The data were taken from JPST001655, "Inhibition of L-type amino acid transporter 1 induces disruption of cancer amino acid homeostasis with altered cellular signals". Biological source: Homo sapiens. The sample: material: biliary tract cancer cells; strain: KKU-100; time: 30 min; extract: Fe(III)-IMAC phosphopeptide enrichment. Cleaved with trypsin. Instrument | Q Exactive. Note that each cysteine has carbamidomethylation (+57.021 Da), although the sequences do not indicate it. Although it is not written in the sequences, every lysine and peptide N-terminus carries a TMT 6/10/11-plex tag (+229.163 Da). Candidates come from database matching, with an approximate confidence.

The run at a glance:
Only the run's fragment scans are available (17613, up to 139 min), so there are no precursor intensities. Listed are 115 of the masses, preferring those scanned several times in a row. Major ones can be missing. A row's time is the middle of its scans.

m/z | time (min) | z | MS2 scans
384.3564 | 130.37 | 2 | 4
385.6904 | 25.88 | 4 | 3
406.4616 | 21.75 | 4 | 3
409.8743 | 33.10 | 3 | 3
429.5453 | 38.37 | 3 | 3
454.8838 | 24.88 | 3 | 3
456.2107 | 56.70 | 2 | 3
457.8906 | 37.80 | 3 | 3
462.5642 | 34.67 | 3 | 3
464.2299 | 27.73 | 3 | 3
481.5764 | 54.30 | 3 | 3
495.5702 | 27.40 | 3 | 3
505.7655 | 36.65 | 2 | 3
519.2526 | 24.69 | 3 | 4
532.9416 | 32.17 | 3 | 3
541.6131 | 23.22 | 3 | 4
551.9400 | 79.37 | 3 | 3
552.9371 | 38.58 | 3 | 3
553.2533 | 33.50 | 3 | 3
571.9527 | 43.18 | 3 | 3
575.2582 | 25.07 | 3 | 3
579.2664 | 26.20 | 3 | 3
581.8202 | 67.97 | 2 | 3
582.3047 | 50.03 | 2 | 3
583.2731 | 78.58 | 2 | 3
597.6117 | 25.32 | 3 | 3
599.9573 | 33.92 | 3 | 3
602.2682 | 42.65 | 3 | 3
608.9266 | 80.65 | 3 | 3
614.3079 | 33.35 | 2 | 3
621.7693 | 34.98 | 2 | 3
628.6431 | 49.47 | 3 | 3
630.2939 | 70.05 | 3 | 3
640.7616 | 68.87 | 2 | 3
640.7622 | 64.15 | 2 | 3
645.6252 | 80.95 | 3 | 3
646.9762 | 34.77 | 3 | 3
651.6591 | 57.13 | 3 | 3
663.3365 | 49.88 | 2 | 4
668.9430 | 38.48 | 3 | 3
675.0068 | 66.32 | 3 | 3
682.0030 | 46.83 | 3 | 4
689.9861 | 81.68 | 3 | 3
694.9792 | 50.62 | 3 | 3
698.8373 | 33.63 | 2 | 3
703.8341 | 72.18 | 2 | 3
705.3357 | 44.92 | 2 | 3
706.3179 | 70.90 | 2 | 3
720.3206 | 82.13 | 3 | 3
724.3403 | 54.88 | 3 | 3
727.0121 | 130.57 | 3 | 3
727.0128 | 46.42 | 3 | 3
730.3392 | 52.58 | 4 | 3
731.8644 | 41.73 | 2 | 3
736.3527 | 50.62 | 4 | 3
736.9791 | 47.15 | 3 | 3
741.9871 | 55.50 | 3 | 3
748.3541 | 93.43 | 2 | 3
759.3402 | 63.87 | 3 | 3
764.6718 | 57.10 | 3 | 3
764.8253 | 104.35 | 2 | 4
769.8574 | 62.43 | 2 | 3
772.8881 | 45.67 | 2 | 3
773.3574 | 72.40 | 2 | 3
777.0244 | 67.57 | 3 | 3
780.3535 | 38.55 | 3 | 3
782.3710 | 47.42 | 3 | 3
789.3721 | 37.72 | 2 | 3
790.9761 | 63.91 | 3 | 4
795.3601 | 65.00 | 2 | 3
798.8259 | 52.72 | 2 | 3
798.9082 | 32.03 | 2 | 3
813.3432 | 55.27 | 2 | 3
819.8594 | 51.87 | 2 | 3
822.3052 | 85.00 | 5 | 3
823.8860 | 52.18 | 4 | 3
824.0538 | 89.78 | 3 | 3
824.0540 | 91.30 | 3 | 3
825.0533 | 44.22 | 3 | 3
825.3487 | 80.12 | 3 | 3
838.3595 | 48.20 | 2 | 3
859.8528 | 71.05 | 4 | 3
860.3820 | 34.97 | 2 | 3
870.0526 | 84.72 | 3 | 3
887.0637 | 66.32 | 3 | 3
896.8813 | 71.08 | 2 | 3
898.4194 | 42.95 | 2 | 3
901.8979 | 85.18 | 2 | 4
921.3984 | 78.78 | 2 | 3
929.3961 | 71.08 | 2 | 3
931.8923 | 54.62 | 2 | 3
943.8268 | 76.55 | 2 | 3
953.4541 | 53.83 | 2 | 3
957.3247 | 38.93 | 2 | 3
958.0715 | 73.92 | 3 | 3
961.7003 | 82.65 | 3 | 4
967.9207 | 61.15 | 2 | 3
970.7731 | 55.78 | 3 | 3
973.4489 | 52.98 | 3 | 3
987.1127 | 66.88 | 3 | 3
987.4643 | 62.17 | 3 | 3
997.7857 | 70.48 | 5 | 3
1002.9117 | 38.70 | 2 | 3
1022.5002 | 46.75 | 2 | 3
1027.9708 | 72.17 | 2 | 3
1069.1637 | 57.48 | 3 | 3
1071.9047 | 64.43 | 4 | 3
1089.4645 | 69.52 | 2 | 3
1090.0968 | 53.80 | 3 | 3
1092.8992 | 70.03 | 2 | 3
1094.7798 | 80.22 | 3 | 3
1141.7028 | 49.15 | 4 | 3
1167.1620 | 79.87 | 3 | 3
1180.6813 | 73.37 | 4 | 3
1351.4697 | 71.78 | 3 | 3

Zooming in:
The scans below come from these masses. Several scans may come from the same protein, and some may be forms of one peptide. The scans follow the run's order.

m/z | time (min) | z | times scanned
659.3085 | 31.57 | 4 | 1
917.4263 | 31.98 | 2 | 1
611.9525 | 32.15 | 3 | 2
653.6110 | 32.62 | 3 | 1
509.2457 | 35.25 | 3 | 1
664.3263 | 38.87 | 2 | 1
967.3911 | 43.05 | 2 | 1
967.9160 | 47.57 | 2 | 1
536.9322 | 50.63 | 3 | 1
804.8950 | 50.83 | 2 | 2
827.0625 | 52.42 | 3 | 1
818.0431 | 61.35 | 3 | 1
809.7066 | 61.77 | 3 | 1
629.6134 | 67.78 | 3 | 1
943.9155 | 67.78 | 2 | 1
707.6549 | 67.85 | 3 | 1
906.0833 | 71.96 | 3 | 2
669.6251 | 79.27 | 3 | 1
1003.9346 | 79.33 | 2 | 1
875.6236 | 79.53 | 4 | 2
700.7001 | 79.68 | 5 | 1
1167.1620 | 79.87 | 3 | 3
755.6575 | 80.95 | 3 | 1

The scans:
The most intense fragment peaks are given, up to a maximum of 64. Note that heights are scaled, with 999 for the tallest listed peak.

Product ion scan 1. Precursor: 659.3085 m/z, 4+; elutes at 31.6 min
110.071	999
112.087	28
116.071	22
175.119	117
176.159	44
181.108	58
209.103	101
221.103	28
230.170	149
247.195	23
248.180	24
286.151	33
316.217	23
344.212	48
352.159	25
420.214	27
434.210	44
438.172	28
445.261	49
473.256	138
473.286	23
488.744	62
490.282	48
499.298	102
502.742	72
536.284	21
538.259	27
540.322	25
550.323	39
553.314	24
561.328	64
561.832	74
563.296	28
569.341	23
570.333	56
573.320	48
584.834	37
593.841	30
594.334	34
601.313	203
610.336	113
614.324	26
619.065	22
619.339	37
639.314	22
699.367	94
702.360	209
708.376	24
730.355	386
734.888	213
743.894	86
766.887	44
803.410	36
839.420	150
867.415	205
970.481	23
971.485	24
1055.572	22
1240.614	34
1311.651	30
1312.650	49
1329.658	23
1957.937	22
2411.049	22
Fragment assignments: 175.119 is y1; 563.296 is y4; 344.212 is b1; 473.256 is b2; 601.313 is b3; 730.355 is b4; 867.415 is b5; 434.210 is b5^2+; 502.742 is b6^2+; 538.259 is b7^2+; 286.151 is y2-17; 499.298 is y4-64; 614.324 is y5-64; 766.887 is y12-98^2+; 316.217 is a1; 445.261 is a2; 573.320 is a3; 702.360 is a4; 839.420 is a5; 181.108 is int(HA-28); 209.103 is int(HA); 110.071 is immonium H; 112.087 is immonium R-17; 230.170 is cleaved tag
Proposed peptides:
- NEQEHHAGGDS(ph)QKDIM(ox)QR (0.99)

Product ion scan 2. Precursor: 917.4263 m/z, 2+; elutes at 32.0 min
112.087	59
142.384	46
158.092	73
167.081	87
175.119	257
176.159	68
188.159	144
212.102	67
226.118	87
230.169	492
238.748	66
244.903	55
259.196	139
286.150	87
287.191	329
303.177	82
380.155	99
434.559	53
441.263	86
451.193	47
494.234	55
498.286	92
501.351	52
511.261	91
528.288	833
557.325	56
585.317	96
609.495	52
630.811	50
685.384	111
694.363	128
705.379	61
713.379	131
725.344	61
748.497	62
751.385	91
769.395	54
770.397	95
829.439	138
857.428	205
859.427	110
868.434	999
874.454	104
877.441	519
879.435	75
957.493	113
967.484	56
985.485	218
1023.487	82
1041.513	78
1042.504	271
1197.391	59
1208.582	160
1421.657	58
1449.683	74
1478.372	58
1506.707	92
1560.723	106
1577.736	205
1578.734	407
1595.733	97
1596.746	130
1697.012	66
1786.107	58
Fragment assignments: 175.119 is y1; 303.177 is y3; 528.288 is y5; 287.191 is b1; 441.263 is b3; 498.286 is b4; 585.317 is b5; 713.379 is b6; 770.397 is b7; 857.428 is b8; 985.485 is b9; 1042.504 is b10; 158.092 is y1-17; 286.150 is y3-17; 511.261 is y5-17; 694.363 is y7-98; 751.385 is y8-98; 879.435 is y9-98; 1023.487 is y11-98; 1449.683 is y16-98; 725.344 is y16-98^2+; 967.484 is b9-18; 1208.582 is b12-98; 259.196 is a1; 557.325 is a5; 685.384 is a6; 829.439 is a8; 957.493 is a9; 868.434 is prec-98^2+; 212.102 is int(PGG); 226.118 is int(PQ); 112.087 is immonium R-17; 230.169 is cleaved tag
Proposed peptides:
- GPGGSQGSQGPS(ph)PQGAR (0.99)

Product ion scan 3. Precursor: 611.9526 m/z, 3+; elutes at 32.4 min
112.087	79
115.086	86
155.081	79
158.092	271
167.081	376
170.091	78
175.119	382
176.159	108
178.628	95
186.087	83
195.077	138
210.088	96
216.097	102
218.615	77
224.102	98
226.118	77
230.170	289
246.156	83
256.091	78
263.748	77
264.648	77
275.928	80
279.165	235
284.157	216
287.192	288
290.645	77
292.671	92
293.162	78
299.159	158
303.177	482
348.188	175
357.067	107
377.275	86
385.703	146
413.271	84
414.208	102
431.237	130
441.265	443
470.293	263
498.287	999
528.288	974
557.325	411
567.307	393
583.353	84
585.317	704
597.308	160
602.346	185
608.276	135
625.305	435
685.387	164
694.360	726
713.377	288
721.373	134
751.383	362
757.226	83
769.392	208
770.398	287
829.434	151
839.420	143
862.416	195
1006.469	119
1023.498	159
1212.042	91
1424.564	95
Same neutral mass as scan 2, in a different charge state and at about the same time. Shared peaks include that scan's b3, b4, b5, b6, b7, y1, y3 and y5.
Fragment assignments: 175.119 is y1; 246.156 is y2; 303.177 is y3; 431.237 is y4; 528.288 is y5; 264.648 is y5^2+; 287.192 is b1; 441.265 is b3; 498.287 is b4; 585.317 is b5; 713.377 is b6; 770.398 is b7; 158.092 is y1-17; 414.208 is y4-17; 597.308 is y6-98; 299.159 is y6-98^2+; 694.360 is y7-98; 751.383 is y8-98; 1023.498 is y11-98; 567.307 is b5-18; 839.420 is b8-18; 413.271 is a3; 470.293 is a4; 557.325 is a5; 685.387 is a6; 155.081 is int(PG); 186.087 is int(QG); 216.097 is int(SQ); 226.118 is int(PQ); 112.087 is immonium R-17; 230.170 is cleaved tag
Proposed peptides:
- GPGGSQGSQGPS(ph)PQGAR (0.99)

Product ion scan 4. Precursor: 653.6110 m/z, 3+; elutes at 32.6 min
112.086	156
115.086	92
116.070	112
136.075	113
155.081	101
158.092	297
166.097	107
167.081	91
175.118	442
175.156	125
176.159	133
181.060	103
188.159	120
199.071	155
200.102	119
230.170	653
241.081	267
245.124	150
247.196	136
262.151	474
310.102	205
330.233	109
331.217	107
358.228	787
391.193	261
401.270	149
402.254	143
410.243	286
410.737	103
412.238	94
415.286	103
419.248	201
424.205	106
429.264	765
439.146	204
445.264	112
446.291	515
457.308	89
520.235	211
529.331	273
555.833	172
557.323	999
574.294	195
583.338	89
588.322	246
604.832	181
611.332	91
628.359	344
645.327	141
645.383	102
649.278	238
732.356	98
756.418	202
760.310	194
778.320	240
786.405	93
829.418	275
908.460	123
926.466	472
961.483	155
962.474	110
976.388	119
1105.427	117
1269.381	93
Fragment assignments: 175.118 is y1; 262.151 is y2; 391.193 is y3; 520.235 is y4; 649.278 is y5; 778.320 is y6; 358.228 is b1; 429.264 is b2; 557.323 is b3; 628.359 is b4; 756.418 is b5; 158.092 is y1-17; 245.124 is y2-17; 760.310 is y6-18; 976.388 is y8-98; 1105.427 is y9-98; 412.238 is b2-17; 611.332 is b4-17; 330.233 is a1; 401.270 is a2; 529.331 is a3; 200.102 is int(AQ); 112.086 is immonium R-17; 230.170 is cleaved tag
Proposed peptides:
- QAQAQES(ph)EEEEESR (0.99)

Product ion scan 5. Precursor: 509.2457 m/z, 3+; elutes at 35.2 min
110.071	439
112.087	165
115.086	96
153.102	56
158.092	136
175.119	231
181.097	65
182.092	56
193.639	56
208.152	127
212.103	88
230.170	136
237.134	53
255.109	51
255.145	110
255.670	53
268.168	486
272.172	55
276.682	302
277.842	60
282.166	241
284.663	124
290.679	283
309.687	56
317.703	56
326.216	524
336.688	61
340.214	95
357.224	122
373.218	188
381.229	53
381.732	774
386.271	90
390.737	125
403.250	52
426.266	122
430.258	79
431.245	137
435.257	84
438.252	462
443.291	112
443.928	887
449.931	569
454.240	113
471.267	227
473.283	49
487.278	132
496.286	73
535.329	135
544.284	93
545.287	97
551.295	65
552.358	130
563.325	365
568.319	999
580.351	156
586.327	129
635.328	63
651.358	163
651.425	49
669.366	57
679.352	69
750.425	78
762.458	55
Fragment assignments: 175.119 is y1; 386.271 is b1; 193.639 is b1^2+; 443.291 is b2; 580.351 is b3; 290.679 is b3^2+; 340.214 is b4^2+; 158.092 is y1-17; 357.224 is y3-98; 471.267 is y4-98; 568.319 is y5-98; 284.663 is y5-98^2+; 426.266 is b2-17; 563.325 is b3-17; 282.166 is b3-17^2+; 762.458 is b5-98; 381.732 is b5-98^2+; 430.258 is b6-98^2+; 487.278 is b7-98^2+; 552.358 is a3; 212.103 is int(PN); 237.134 is int(HV); 110.071 is immonium H; 112.087 is immonium R-17; 230.170 is cleaved tag
Proposed peptides:
- RGHVT(ph)PNLS(ph)R (0.99)

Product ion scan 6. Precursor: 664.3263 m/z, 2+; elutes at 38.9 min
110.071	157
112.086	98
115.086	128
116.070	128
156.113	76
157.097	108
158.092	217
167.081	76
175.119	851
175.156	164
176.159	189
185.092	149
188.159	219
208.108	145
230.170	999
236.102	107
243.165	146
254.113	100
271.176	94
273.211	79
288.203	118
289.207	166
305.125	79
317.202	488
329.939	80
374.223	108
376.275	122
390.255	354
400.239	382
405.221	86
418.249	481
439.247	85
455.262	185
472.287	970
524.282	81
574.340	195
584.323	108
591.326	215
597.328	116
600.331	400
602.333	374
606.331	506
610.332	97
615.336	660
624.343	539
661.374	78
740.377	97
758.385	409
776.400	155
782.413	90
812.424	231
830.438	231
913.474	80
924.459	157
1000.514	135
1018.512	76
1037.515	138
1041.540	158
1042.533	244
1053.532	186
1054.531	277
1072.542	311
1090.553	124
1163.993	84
Fragment assignments: 175.119 is y1; 288.203 is y2; 472.287 is y4; 317.202 is b1; 418.249 is b2; 602.333 is b4; 158.092 is y1-17; 271.176 is y2-17; 455.262 is y4-17; 812.424 is y8-98; 913.474 is y9-98; 400.239 is b2-18; 584.323 is b4-18; 758.385 is b6-98; 289.207 is a1; 390.255 is a2; 574.340 is a4; 615.336 is prec-98^2+; 157.097 is int(PS-28); 167.081 is int(PS-18); 185.092 is int(PS); 112.086 is immonium R-17; 230.170 is cleaved tag
Proposed peptides:
- STPSSS(ph)PSLR (0.90)
- STPSS(ph)SPSLR (0.05)
The peaks do not settle the modification site.

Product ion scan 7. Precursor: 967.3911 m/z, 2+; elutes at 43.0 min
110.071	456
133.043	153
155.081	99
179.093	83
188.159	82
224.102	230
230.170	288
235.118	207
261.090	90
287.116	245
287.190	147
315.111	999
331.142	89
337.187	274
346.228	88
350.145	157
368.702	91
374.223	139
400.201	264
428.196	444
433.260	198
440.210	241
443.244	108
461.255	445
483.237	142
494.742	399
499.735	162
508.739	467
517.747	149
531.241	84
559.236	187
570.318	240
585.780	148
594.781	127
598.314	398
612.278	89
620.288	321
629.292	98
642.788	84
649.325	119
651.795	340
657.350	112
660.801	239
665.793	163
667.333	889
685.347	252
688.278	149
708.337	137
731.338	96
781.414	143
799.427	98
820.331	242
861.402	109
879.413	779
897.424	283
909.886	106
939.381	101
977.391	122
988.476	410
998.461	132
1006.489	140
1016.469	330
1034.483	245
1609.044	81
Fragment assignments: 820.331 is y7; 287.190 is b1; 374.223 is b2; 461.255 is b3; 598.314 is b4; 977.391 is b7; 939.381 is y8-18; 688.278 is y12-98^2+; 443.244 is b3-18; 667.333 is b5-98; 879.413 is b7-98; 440.210 is b7-98^2+; 1016.469 is b8-98; 508.739 is b8-98^2+; 585.780 is b10-98^2+; 665.793 is b11-98^2+; 346.228 is a2; 433.260 is a3; 570.318 is a4; 315.111 is int(PGC); 331.142 is int(GCL); 350.145 is int(PDH); 428.196 is int(PGCL); 559.236 is int(PGCLM); 110.071 is immonium H; 133.043 is immonium C(cam); 230.170 is cleaved tag
Proposed peptides:
- GSSHS(ph)PDHPGCLMEN (0.99)

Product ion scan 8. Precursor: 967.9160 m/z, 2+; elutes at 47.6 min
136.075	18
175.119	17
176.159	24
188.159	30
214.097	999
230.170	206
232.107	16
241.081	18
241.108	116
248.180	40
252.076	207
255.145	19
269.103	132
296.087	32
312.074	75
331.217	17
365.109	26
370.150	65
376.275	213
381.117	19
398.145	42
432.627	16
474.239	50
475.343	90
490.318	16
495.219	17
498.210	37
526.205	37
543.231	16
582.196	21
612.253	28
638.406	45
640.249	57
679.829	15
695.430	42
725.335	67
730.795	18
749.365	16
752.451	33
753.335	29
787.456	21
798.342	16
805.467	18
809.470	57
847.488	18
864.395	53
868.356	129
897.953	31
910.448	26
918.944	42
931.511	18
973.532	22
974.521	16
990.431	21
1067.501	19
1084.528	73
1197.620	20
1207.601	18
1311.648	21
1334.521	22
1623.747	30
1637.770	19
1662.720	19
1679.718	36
Fragment assignments: nothing assigned
Proposed peptides: not identified

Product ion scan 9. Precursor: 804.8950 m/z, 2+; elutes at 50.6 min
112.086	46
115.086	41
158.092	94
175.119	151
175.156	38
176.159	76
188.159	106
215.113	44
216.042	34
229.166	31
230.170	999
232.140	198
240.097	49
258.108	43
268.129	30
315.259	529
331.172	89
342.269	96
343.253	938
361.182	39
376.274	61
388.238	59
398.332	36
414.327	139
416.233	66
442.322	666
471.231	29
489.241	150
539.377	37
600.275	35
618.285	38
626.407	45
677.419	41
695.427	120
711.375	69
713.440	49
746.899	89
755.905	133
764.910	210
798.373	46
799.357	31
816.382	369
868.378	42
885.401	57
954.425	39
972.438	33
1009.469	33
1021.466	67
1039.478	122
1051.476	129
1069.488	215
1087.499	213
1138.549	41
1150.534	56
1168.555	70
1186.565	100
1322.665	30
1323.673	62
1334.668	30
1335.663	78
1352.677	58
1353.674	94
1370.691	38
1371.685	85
Fragment assignments: 175.119 is y1; 232.140 is y2; 361.182 is y3; 489.241 is y4; 618.285 is y5; 816.382 is y7; 343.253 is b1; 442.322 is b2; 539.377 is b3; 626.407 is b4; 158.092 is y1-17; 215.113 is y2-17; 471.231 is y4-18; 600.275 is y5-18; 798.373 is y7-18; 799.357 is y7-17; 885.401 is y8-98; 972.438 is y9-98; 1069.488 is y10-98; 1168.555 is y11-98; 695.427 is b5-98; 315.259 is a1; 414.327 is a2; 755.905 is prec-98^2+; 240.097 is int(EQ-18); 258.108 is int(EQ); 112.086 is immonium R-17; 230.170 is cleaved tag
Proposed peptides:
- IVPSS(ph)PTEQEGR (0.98)

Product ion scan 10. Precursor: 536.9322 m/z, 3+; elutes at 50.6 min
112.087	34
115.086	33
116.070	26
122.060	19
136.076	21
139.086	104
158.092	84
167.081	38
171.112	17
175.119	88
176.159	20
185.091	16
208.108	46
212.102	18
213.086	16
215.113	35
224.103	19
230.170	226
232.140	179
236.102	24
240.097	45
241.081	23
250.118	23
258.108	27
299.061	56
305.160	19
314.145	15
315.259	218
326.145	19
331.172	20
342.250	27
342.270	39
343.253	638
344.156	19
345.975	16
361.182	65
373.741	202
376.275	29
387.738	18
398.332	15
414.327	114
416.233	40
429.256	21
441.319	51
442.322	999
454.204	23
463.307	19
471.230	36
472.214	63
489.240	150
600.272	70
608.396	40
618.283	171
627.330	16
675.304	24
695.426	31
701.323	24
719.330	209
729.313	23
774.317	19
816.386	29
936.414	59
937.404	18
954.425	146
The same neutral mass as scan 9, in a different charge state and at about the same time. Shared peaks include that scan's b1, b2, y1, y2, y3, y4, y5 and y7.
Fragment assignments: 175.119 is y1; 232.140 is y2; 361.182 is y3; 489.240 is y4; 618.283 is y5; 719.330 is y6; 816.386 is y7; 343.253 is b1; 442.322 is b2; 158.092 is y1-17; 215.113 is y2-17; 344.156 is y3-17; 471.230 is y4-18; 472.214 is y4-17; 600.272 is y5-18; 701.323 is y6-18; 608.396 is b4-18; 695.426 is b5-98; 315.259 is a1; 414.327 is a2; 167.081 is int(PS-18); 185.091 is int(PS); 240.097 is int(EQ-18); 258.108 is int(EQ); 112.087 is immonium R-17; 230.170 is cleaved tag
Proposed peptides:
- IVPSS(ph)PTEQEGR (0.60)
- IVPS(ph)SPTEQEGR (0.35)
The peaks do not settle the modification site.

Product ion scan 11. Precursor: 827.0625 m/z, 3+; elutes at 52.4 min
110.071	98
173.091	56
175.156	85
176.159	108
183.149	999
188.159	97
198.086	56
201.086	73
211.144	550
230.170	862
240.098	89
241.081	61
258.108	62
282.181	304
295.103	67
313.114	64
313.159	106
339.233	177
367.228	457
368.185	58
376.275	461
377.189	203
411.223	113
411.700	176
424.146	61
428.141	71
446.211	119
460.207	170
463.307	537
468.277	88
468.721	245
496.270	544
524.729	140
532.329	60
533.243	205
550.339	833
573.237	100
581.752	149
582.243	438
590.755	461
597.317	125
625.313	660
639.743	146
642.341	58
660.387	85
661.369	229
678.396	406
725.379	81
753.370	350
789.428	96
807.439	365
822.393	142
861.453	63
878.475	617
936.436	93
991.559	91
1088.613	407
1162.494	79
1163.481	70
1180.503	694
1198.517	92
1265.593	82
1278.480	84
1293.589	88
Fragment assignments: 376.275 is y1; 463.307 is y2; 550.339 is y3; 678.396 is y4; 807.439 is y5; 878.475 is y6; 991.559 is y7; 1088.613 is y8; 367.228 is b1; 496.270 is b2; 625.313 is b3; 313.159 is b3^2+; 753.370 is b4; 377.189 is b4^2+; 1278.480 is b8; 639.743 is b8^2+; 532.329 is y3-18; 660.387 is y4-18; 661.369 is y4-17; 789.428 is y5-18; 861.453 is y6-17; 368.185 is b4-18^2+; 822.393 is b5-98; 411.700 is b5-98^2+; 936.436 is b6-98; 468.721 is b6-98^2+; 533.243 is b7-98^2+; 1180.503 is b8-98; 590.755 is b8-98^2+; 1293.589 is b9-98; 339.233 is a1; 468.277 is a2; 597.317 is a3; 725.379 is a4; 173.091 is int(AE-28); 183.149 is int(IP-28); 201.086 is int(AE); 211.144 is int(IP); 240.098 is int(EQ-18); 258.108 is int(EQ); 282.181 is int(PIA); 411.223 is int(PIAE); 110.071 is immonium H; 230.170 is cleaved tag
Proposed peptides:
- HEEQS(ph)NEDIPIAEQSSK (0.99)

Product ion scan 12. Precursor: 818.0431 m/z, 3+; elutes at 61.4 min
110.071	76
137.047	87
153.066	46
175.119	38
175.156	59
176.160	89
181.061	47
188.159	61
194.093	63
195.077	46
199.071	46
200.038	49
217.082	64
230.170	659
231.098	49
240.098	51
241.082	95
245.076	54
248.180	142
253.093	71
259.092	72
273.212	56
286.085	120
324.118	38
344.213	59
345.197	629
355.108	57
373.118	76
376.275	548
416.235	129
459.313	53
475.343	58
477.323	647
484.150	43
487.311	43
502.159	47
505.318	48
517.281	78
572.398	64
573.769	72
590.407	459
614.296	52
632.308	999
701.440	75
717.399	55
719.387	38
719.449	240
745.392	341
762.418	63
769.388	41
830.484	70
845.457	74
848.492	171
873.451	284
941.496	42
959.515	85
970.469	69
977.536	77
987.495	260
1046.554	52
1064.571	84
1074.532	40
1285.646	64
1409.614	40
Fragment assignments: 376.275 is y1; 477.323 is y2; 590.407 is y3; 719.449 is y4; 848.492 is y5; 977.536 is y6; 1064.571 is y7; 345.197 is b1; 416.235 is b2; 459.313 is y2-18; 572.398 is y3-18; 701.440 is y4-18; 830.484 is y5-18; 1046.554 is y7-18; 614.296 is b4-98; 230.170 is cleaved tag
Proposed peptides:
- N(deam)AT(ph)DLQNSSM(ox)SEEELTK (0.90)

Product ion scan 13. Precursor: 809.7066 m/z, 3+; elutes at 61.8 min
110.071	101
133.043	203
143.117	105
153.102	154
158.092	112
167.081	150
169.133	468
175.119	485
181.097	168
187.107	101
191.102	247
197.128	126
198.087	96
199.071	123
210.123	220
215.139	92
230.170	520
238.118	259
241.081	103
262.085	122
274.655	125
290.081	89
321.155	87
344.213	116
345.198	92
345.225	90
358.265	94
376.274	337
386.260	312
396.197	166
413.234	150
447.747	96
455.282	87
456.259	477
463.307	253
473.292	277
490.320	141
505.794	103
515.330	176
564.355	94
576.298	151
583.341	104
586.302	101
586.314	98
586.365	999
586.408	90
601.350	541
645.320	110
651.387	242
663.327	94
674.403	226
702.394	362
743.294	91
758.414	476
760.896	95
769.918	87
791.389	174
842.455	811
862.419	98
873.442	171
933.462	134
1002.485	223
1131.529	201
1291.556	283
Fragment assignments: 175.119 is y1; 345.225 is y3; 515.330 is y5; 586.365 is y6; 758.414 is y8; 873.442 is y9; 1002.485 is y10; 1131.529 is y11; 1291.556 is y12; 386.260 is b2; 473.292 is b3; 601.350 is b4; 702.394 is b5; 158.092 is y1-17; 455.282 is b3-18; 583.341 is b4-18; 842.455 is b7-98; 358.265 is a2; 674.403 is a5; 169.133 is int(PV-28); 187.107 is int(VS); 197.128 is int(PV); 262.085 is int(CE-28); 290.081 is int(CE); 133.043 is immonium C(cam); 230.170 is cleaved tag
Proposed peptides:
- GVSQTGT(ph)PVCEEDGDAGLGIR (0.98)

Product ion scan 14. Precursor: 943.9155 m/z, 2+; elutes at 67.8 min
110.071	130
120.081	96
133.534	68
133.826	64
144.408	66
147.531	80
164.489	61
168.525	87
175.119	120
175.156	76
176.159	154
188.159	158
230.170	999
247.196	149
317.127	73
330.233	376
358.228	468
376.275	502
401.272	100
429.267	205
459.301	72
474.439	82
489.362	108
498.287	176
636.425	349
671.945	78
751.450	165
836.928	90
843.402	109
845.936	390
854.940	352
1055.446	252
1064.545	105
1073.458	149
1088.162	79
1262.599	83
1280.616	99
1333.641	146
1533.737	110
Fragment assignments: 376.275 is y1; 489.362 is y2; 636.425 is y3; 751.450 is y4; 358.228 is b1; 429.267 is b2; 1064.545 is y7-98; 498.287 is b3-98; 330.233 is a1; 401.272 is a2; 120.081 is immonium F; 230.170 is cleaved tag
Proposed peptides:
- QAS(ph)ES(ph)EDDFIK (0.99)

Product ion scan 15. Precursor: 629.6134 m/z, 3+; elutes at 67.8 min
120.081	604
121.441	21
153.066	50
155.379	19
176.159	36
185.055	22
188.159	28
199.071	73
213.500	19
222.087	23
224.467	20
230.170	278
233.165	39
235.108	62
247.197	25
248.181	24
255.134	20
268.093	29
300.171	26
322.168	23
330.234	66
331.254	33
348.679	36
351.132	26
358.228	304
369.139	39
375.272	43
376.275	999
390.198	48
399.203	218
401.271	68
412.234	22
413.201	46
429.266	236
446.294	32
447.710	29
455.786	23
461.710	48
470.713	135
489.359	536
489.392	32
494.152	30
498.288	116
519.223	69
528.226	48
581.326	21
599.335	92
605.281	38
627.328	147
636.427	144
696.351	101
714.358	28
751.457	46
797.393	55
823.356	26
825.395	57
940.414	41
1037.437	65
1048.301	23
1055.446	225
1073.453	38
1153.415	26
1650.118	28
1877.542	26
Same neutral mass as scan 14, at another charge and at about the same time. The peaks in common include that scan's b1, b2, y1, y2, y3 and y4.
Fragment assignments: 376.275 is y1; 489.359 is y2; 636.427 is y3; 751.457 is y4; 358.228 is b1; 429.266 is b2; 412.234 is b2-17; 498.288 is b3-98; 627.328 is b4-98; 1153.415 is b8-98; 330.234 is a1; 401.271 is a2; 120.081 is immonium F; 230.170 is cleaved tag
Proposed peptides:
- QAS(ph)ES(ph)EDDFIK (0.99)

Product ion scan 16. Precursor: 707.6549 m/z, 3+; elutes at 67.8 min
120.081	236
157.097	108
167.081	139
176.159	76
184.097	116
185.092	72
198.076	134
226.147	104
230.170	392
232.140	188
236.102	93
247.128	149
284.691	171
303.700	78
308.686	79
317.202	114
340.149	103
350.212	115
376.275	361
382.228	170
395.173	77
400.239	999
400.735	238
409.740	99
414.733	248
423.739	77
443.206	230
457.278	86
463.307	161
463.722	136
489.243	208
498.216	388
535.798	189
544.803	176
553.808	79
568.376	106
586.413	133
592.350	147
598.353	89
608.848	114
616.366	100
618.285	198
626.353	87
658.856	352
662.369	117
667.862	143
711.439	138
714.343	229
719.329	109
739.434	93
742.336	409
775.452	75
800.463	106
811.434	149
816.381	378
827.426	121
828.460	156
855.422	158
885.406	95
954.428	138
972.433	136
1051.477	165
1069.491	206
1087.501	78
Against scan 9, the neutral mass is about 512.17 Da heavier. Shared peaks include that scan's y2, y4, y5 and y7. Moved by the same mass: that scan's b1 to 855.422 (b5 here).
Fragment assignments: 232.140 is y2; 489.243 is y4; 618.285 is y5; 719.329 is y6; 816.381 is y7; 317.202 is b1; 498.216 is b2; 742.336 is b4; 855.422 is b5; 885.406 is y8-98; 443.206 is y8-98^2+; 972.433 is y9-98; 1069.491 is y10-98; 400.239 is b2-98; 714.343 is a4; 827.426 is a5; 457.278 is int(PFIV); 120.081 is immonium F; 230.170 is cleaved tag
Proposed peptides:
- ST(ph)PFIVPSS(ph)PTEQEGR (0.95)

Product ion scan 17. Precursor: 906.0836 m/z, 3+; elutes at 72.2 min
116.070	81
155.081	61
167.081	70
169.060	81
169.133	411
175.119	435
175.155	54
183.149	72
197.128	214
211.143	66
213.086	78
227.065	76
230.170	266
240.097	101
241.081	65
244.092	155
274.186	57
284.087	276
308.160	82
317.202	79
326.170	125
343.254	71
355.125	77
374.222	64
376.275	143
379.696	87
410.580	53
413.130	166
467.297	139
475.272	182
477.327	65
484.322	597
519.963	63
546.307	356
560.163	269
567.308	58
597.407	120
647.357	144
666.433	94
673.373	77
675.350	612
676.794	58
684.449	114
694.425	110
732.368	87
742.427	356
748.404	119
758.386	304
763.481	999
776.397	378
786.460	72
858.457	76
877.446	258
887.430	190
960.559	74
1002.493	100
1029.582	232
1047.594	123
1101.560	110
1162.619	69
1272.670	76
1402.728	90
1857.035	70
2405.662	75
Fragment assignments: 175.119 is y1; 274.186 is y2; 484.322 is y4; 597.407 is y5; 317.202 is b1; 374.222 is b2; 475.272 is b3; 546.307 is b4; 675.350 is b5; 776.397 is b6; 1002.493 is b8; 1101.560 is b9; 467.297 is y4-17; 666.433 is y6-98; 763.481 is y7-98; 758.386 is b6-18; 887.430 is b7-18; 647.357 is a5; 748.404 is a6; 169.133 is int(PV-28); 183.149 is int(LP-28); 197.128 is int(PV); 211.143 is int(LP); 244.092 is int(QD); 308.160 is int(EPV-18); 326.170 is int(EPV); 230.170 is cleaved tag
Proposed peptides:
- SGTAETEPVEQDS(ph)SQPS(ph)LPLVR (0.65)
- SGTAETEPVEQDSS(ph)QPS(ph)LPLVR (0.35)
The peaks do not settle the modification site.

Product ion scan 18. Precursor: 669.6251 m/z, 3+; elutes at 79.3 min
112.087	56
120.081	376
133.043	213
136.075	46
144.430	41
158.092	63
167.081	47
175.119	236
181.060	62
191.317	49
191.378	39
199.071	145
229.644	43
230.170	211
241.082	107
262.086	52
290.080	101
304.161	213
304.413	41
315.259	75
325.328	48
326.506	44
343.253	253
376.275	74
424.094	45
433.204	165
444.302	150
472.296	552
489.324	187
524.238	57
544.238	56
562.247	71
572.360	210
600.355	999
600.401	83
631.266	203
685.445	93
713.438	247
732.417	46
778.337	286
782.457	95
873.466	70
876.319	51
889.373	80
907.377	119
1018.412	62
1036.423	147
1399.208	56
Fragment assignments: 175.119 is y1; 304.161 is y2; 433.204 is y3; 562.247 is y4; 876.319 is y6; 343.253 is b1; 472.296 is b2; 600.355 is b3; 713.438 is b4; 873.466 is b5; 158.092 is y1-17; 544.238 is y4-18; 631.266 is y5-98; 778.337 is y6-98; 907.377 is y7-98; 1036.423 is y8-98; 315.259 is a1; 444.302 is a2; 572.360 is a3; 685.445 is a4; 262.086 is int(CE-28); 290.080 is int(CE); 112.087 is immonium R-17; 120.081 is immonium F; 133.043 is immonium C(cam); 230.170 is cleaved tag
Proposed peptides:
- LEQLCEEFS(ph)EEER (0.99)

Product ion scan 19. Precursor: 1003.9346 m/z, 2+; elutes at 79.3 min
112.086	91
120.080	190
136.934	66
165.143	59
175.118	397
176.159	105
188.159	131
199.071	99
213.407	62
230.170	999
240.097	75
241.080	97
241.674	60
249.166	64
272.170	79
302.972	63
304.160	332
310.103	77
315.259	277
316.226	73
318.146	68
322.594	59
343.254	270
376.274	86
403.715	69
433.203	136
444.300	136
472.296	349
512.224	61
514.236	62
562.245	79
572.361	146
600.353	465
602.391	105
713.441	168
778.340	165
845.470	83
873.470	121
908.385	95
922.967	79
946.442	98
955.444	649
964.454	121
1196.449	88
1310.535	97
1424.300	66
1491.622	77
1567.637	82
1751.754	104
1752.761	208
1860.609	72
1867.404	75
The same neutral mass as scan 18, in a different charge state and at about the same time. The peaks in common include scan 18's b2, b3, b4, b5, y1, y2, y3 and y4.
Fragment assignments: 175.118 is y1; 304.160 is y2; 433.203 is y3; 562.245 is y4; 343.254 is b1; 472.296 is b2; 600.353 is b3; 713.441 is b4; 873.470 is b5; 778.340 is y6-98; 1196.449 is y9-98; 315.259 is a1; 444.300 is a2; 572.361 is a3; 845.470 is a5; 112.086 is immonium R-17; 120.080 is immonium F; 230.170 is cleaved tag
Proposed peptides:
- LEQLCEEFS(ph)EEER (0.99)

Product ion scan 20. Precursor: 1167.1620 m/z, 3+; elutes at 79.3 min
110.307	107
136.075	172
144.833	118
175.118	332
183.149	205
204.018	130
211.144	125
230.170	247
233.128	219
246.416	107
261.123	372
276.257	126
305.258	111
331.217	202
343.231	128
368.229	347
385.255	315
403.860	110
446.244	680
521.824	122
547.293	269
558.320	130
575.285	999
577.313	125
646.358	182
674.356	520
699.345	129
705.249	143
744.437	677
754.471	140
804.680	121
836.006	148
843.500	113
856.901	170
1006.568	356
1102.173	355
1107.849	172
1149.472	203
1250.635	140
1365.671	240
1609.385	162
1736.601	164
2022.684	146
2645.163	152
Fragment assignments: 175.118 is y1; 385.255 is y3; 744.437 is y6; 843.500 is y7; 1006.568 is y8; 1250.635 is y10; 1365.671 is y11; 331.217 is b1; 446.244 is b2; 575.285 is b3; 674.356 is b4; 368.229 is y3-17; 547.293 is a3; 646.358 is a4; 183.149 is int(PL-28); 211.144 is int(PL); 233.128 is int(PY-28); 261.123 is int(PY); 136.075 is immonium Y; 230.170 is cleaved tag
Proposed peptides:
- TDEVPAGGS(ph)RS(ph)EAEDEDDEDYVPYVPLR (0.90)

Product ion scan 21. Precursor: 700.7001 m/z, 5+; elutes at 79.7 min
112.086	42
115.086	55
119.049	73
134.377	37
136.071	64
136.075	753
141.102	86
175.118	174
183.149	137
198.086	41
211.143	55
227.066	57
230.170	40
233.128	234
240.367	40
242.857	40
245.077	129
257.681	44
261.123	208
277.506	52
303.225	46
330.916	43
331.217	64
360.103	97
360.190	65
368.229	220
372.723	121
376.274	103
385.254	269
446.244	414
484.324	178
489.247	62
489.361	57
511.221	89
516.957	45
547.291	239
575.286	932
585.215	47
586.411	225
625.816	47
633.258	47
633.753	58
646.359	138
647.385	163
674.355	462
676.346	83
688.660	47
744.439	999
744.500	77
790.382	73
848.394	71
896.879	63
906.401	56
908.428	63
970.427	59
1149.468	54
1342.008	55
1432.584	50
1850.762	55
Same neutral mass as scan 20, in a different charge state and at about the same time. The peaks in common include scan 20's b1, b2, b3, b4, y1, y3 and y6.
Fragment assignments: 175.118 is y1; 385.254 is y3; 484.324 is y4; 647.385 is y5; 744.439 is y6; 372.723 is y6^2+; 331.217 is b1; 446.244 is b2; 575.286 is b3; 674.355 is b4; 368.229 is y3-17; 896.879 is b15-98^2+; 303.225 is a1; 547.291 is a3; 646.359 is a4; 183.149 is int(PL-28); 211.143 is int(PL); 227.066 is int(DE-18); 233.128 is int(PY-28); 245.077 is int(DE); 261.123 is int(PY); 360.103 is int(DED); 360.190 is int(YVP); 112.086 is immonium R-17; 136.075 is immonium Y; 230.170 is cleaved tag
Proposed peptides:
- TDEVPAGGS(ph)RS(ph)EAEDEDDEDYVPYVPLR (0.80)

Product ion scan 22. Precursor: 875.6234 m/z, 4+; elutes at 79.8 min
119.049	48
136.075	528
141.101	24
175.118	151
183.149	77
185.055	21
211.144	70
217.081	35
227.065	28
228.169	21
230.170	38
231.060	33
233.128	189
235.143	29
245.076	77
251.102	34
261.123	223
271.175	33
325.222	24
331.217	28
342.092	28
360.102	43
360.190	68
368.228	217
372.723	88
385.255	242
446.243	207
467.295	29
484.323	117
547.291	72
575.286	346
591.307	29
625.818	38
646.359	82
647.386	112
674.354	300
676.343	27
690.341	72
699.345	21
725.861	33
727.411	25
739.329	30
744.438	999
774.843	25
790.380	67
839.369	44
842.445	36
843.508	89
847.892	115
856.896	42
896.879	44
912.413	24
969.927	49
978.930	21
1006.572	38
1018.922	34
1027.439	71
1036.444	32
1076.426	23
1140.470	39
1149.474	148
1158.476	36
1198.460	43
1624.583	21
The same neutral mass as scan 20, at another charge and at about the same time. The peaks in common include scan 20's b2, b3, b4, y1, y3, y6, y7 and y8.
Fragment assignments: 175.118 is y1; 385.255 is y3; 484.323 is y4; 647.386 is y5; 744.438 is y6; 372.723 is y6^2+; 843.508 is y7; 1006.572 is y8; 625.818 is y10^2+; 1027.439 is y17^2+; 331.217 is b1; 446.243 is b2; 575.286 is b3; 674.354 is b4; 842.445 is b6; 271.175 is y2-17; 368.228 is y3-17; 467.295 is y4-17; 727.411 is y6-17; 591.307 is b10-98^2+; 739.329 is b12-98^2+; 774.843 is b13-98^2+; 839.369 is b14-98^2+; 896.879 is b15-98^2+; 1018.922 is b17-98^2+; 1076.426 is b18-98^2+; 1198.460 is b20-98^2+; 547.291 is a3; 646.359 is a4; 183.149 is int(PL-28); 211.144 is int(PL); 217.081 is int(DE-28); 227.065 is int(DE-18); 231.060 is int(DD); 233.128 is int(PY-28); 245.076 is int(DE); 261.123 is int(PY); 342.092 is int(DED-18); 360.102 is int(DED); 360.190 is int(YVP); 136.075 is immonium Y; 230.170 is cleaved tag
Proposed peptides:
- TDEVPAGGS(ph)RS(ph)EAEDEDDEDYVPYVPLR (0.99)

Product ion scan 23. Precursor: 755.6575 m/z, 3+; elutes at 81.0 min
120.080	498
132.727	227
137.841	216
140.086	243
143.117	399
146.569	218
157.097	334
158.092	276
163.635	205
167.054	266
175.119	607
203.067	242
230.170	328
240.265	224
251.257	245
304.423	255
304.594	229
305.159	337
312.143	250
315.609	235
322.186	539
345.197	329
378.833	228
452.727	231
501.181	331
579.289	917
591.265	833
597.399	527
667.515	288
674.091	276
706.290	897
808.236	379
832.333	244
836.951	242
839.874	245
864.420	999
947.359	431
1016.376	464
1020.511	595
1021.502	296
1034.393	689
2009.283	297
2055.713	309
Fragment assignments: 175.119 is y1; 322.186 is y2; 579.289 is y4; 864.420 is y7; 1020.511 is y9; 345.197 is b1; 591.265 is b3; 706.290 is b4; 158.092 is y1-17; 305.159 is y2-17; 832.333 is b6-98; 947.359 is b7-98; 1034.393 is b8-98; 157.097 is int(GV); 203.067 is int(DS); 120.080 is immonium F; 230.170 is cleaved tag
Proposed peptides:
- DMDDGS(ph)DSLGVGLDQEFR (0.85)
- DMDDGSDS(ph)LGVGLDQEFR (0.10)
The peaks do not settle the modification site.

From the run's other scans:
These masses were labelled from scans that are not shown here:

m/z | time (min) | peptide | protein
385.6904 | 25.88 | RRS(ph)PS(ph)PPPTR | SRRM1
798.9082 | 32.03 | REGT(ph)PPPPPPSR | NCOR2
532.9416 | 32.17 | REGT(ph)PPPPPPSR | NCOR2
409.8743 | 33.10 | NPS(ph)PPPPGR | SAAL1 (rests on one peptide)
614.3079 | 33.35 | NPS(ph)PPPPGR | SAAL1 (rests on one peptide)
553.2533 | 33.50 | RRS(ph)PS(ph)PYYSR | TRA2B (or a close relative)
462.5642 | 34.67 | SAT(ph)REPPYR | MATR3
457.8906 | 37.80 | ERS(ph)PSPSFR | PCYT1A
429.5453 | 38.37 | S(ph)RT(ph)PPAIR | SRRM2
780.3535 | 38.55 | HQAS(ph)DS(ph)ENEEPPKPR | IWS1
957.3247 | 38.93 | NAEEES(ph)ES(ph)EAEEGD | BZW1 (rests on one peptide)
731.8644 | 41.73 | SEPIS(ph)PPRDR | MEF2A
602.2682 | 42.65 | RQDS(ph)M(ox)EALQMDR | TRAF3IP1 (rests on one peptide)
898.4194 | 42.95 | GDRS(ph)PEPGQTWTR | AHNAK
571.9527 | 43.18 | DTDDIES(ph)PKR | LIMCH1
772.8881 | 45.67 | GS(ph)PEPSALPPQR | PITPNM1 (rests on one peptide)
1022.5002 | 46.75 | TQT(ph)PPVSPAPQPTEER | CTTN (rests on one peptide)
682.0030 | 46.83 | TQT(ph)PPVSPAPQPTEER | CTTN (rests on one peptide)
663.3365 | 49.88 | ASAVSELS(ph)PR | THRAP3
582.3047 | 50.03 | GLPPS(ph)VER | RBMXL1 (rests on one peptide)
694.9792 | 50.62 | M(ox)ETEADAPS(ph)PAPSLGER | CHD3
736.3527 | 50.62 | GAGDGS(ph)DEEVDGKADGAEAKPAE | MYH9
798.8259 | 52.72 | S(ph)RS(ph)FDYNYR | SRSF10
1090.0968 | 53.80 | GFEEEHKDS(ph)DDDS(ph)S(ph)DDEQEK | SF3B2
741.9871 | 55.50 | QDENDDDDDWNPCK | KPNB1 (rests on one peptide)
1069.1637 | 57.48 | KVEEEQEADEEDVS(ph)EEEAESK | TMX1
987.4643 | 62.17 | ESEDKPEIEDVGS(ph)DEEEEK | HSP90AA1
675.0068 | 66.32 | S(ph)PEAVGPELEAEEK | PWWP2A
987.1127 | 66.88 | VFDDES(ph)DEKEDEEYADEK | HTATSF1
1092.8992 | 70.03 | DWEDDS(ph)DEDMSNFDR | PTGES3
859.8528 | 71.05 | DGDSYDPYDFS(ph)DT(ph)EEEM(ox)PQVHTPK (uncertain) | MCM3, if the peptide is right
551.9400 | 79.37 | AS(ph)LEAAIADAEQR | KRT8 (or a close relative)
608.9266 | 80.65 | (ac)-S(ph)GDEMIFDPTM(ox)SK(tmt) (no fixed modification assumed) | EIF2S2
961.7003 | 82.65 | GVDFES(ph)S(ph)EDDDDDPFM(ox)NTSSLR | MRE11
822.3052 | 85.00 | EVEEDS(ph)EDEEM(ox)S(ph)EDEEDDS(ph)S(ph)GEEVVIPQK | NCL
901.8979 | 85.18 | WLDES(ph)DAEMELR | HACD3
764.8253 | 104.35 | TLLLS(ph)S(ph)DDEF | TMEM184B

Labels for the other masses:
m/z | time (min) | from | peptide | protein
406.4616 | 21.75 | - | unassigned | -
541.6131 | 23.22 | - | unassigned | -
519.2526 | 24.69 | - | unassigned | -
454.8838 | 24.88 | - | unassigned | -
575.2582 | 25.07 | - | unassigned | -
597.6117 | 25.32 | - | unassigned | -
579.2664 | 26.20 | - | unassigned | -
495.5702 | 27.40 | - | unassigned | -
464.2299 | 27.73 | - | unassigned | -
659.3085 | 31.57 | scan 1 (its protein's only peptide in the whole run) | NEQEHHAGGDS(ph)QKDIM(ox)QR | GALNT7 (rests on one peptide)
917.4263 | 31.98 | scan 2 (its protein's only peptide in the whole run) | GPGGSQGSQGPS(ph)PQGAR | NSMCE3 (rests on one peptide)
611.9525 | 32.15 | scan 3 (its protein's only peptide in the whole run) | GPGGSQGSQGPS(ph)PQGAR | NSMCE3 (rests on one peptide)
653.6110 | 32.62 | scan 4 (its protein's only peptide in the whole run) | QAQAQES(ph)EEEEESR | DNAJC17 (rests on one peptide)
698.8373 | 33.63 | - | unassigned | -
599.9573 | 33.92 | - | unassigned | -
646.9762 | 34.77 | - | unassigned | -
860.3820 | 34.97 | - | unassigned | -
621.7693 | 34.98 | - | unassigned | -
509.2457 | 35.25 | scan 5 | RGHVT(ph)PNLS(ph)R | GRAMD1A
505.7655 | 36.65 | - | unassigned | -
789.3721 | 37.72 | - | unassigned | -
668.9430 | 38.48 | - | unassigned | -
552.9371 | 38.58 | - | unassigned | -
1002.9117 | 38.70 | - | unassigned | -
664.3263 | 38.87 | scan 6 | STPSSS(ph)PSLR (site uncertain) | GRAMD1A
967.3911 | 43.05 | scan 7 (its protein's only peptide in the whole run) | GSSHS(ph)PDHPGCLMEN | SNUPN (rests on one peptide)
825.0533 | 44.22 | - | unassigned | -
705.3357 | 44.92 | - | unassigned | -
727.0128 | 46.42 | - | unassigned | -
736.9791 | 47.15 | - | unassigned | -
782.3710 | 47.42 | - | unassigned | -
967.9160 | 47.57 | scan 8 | unassigned | -
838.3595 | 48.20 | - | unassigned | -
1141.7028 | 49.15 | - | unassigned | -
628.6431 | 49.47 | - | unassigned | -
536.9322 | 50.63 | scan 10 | IVPSS(ph)PTEQEGR (site uncertain) | TP53BP1
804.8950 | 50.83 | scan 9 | IVPSS(ph)PTEQEGR | TP53BP1
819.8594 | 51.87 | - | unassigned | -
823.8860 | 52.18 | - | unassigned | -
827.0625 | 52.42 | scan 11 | HEEQS(ph)NEDIPIAEQSSK | TP53BP1
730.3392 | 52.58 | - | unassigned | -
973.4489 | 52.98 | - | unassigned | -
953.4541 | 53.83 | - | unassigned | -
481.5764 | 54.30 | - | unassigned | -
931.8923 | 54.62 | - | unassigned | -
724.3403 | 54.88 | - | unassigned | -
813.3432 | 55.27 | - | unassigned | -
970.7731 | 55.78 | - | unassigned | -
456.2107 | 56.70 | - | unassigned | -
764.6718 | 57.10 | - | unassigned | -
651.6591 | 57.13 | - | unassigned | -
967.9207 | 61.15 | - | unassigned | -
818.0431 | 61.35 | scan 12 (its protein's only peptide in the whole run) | N(deam)AT(ph)DLQNSSM(ox)SEEELTK | PEX19 (rests on one peptide)
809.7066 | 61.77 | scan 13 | GVSQTGT(ph)PVCEEDGDAGLGIR | TP53BP1
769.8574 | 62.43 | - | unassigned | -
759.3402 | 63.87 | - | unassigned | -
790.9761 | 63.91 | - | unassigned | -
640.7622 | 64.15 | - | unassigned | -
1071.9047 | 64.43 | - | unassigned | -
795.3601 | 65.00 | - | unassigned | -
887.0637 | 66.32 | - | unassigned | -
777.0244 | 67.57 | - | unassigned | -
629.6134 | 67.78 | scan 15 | QAS(ph)ES(ph)EDDFIK | UBN1
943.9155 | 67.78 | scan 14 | QAS(ph)ES(ph)EDDFIK | UBN1
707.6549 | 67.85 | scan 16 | ST(ph)PFIVPSS(ph)PTEQEGR | TP53BP1
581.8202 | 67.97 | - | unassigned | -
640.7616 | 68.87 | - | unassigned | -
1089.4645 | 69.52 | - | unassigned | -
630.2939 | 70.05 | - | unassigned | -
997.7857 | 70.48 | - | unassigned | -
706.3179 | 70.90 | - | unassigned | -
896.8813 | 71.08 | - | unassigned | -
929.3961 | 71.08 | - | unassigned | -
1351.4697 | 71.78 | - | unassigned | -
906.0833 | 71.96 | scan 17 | SGTAETEPVEQDS(ph)SQPS(ph)LPLVR (site uncertain) | TP53BP1
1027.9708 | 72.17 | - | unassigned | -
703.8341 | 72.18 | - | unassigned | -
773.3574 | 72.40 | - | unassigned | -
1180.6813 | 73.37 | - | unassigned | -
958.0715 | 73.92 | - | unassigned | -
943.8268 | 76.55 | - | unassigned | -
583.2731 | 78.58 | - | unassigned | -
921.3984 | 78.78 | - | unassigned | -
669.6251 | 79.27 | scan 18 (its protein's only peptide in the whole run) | LEQLCEEFS(ph)EEER | GGNBP2 (rests on one peptide)
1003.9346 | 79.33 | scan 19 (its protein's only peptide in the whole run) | LEQLCEEFS(ph)EEER | GGNBP2 (rests on one peptide)
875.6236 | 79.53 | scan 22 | TDEVPAGGS(ph)RS(ph)EAEDEDDEDYVPYVPLR | DDX41
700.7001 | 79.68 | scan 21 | TDEVPAGGS(ph)RS(ph)EAEDEDDEDYVPYVPLR (uncertain) | DDX41, if the peptide is right
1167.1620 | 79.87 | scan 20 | TDEVPAGGS(ph)RS(ph)EAEDEDDEDYVPYVPLR | DDX41
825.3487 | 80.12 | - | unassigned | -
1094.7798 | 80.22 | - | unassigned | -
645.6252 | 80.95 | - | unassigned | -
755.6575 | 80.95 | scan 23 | DMDDGS(ph)DSLGVGLDQEFR (site uncertain) | UBN1
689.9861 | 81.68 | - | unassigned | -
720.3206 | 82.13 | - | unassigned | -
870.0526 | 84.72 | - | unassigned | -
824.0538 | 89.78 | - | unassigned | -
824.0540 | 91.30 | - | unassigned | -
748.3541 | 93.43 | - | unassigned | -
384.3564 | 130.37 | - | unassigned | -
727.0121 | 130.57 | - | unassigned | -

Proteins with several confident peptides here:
- Scans 5 and 6: 2 peptides of Protein Aster-A (GRAMD1A, Q96CP6). These scans cover residues 11-20 and 273-282 of its 724 residues.
- Scans 9, 10, 11, 13, 16 and 17: 5 peptides of TP53-binding protein 1 (TP53BP1, Q12888). These scans cover residues 218-234, 372-387, 818-839 and 1366-1386 of its 1972 residues.
- Scans 14, 15 and 23: 2 peptides of Ubinuclein-1 (UBN1, Q9NPG3). These scans cover residues 171-181 and 331-348 of its 1134 residues.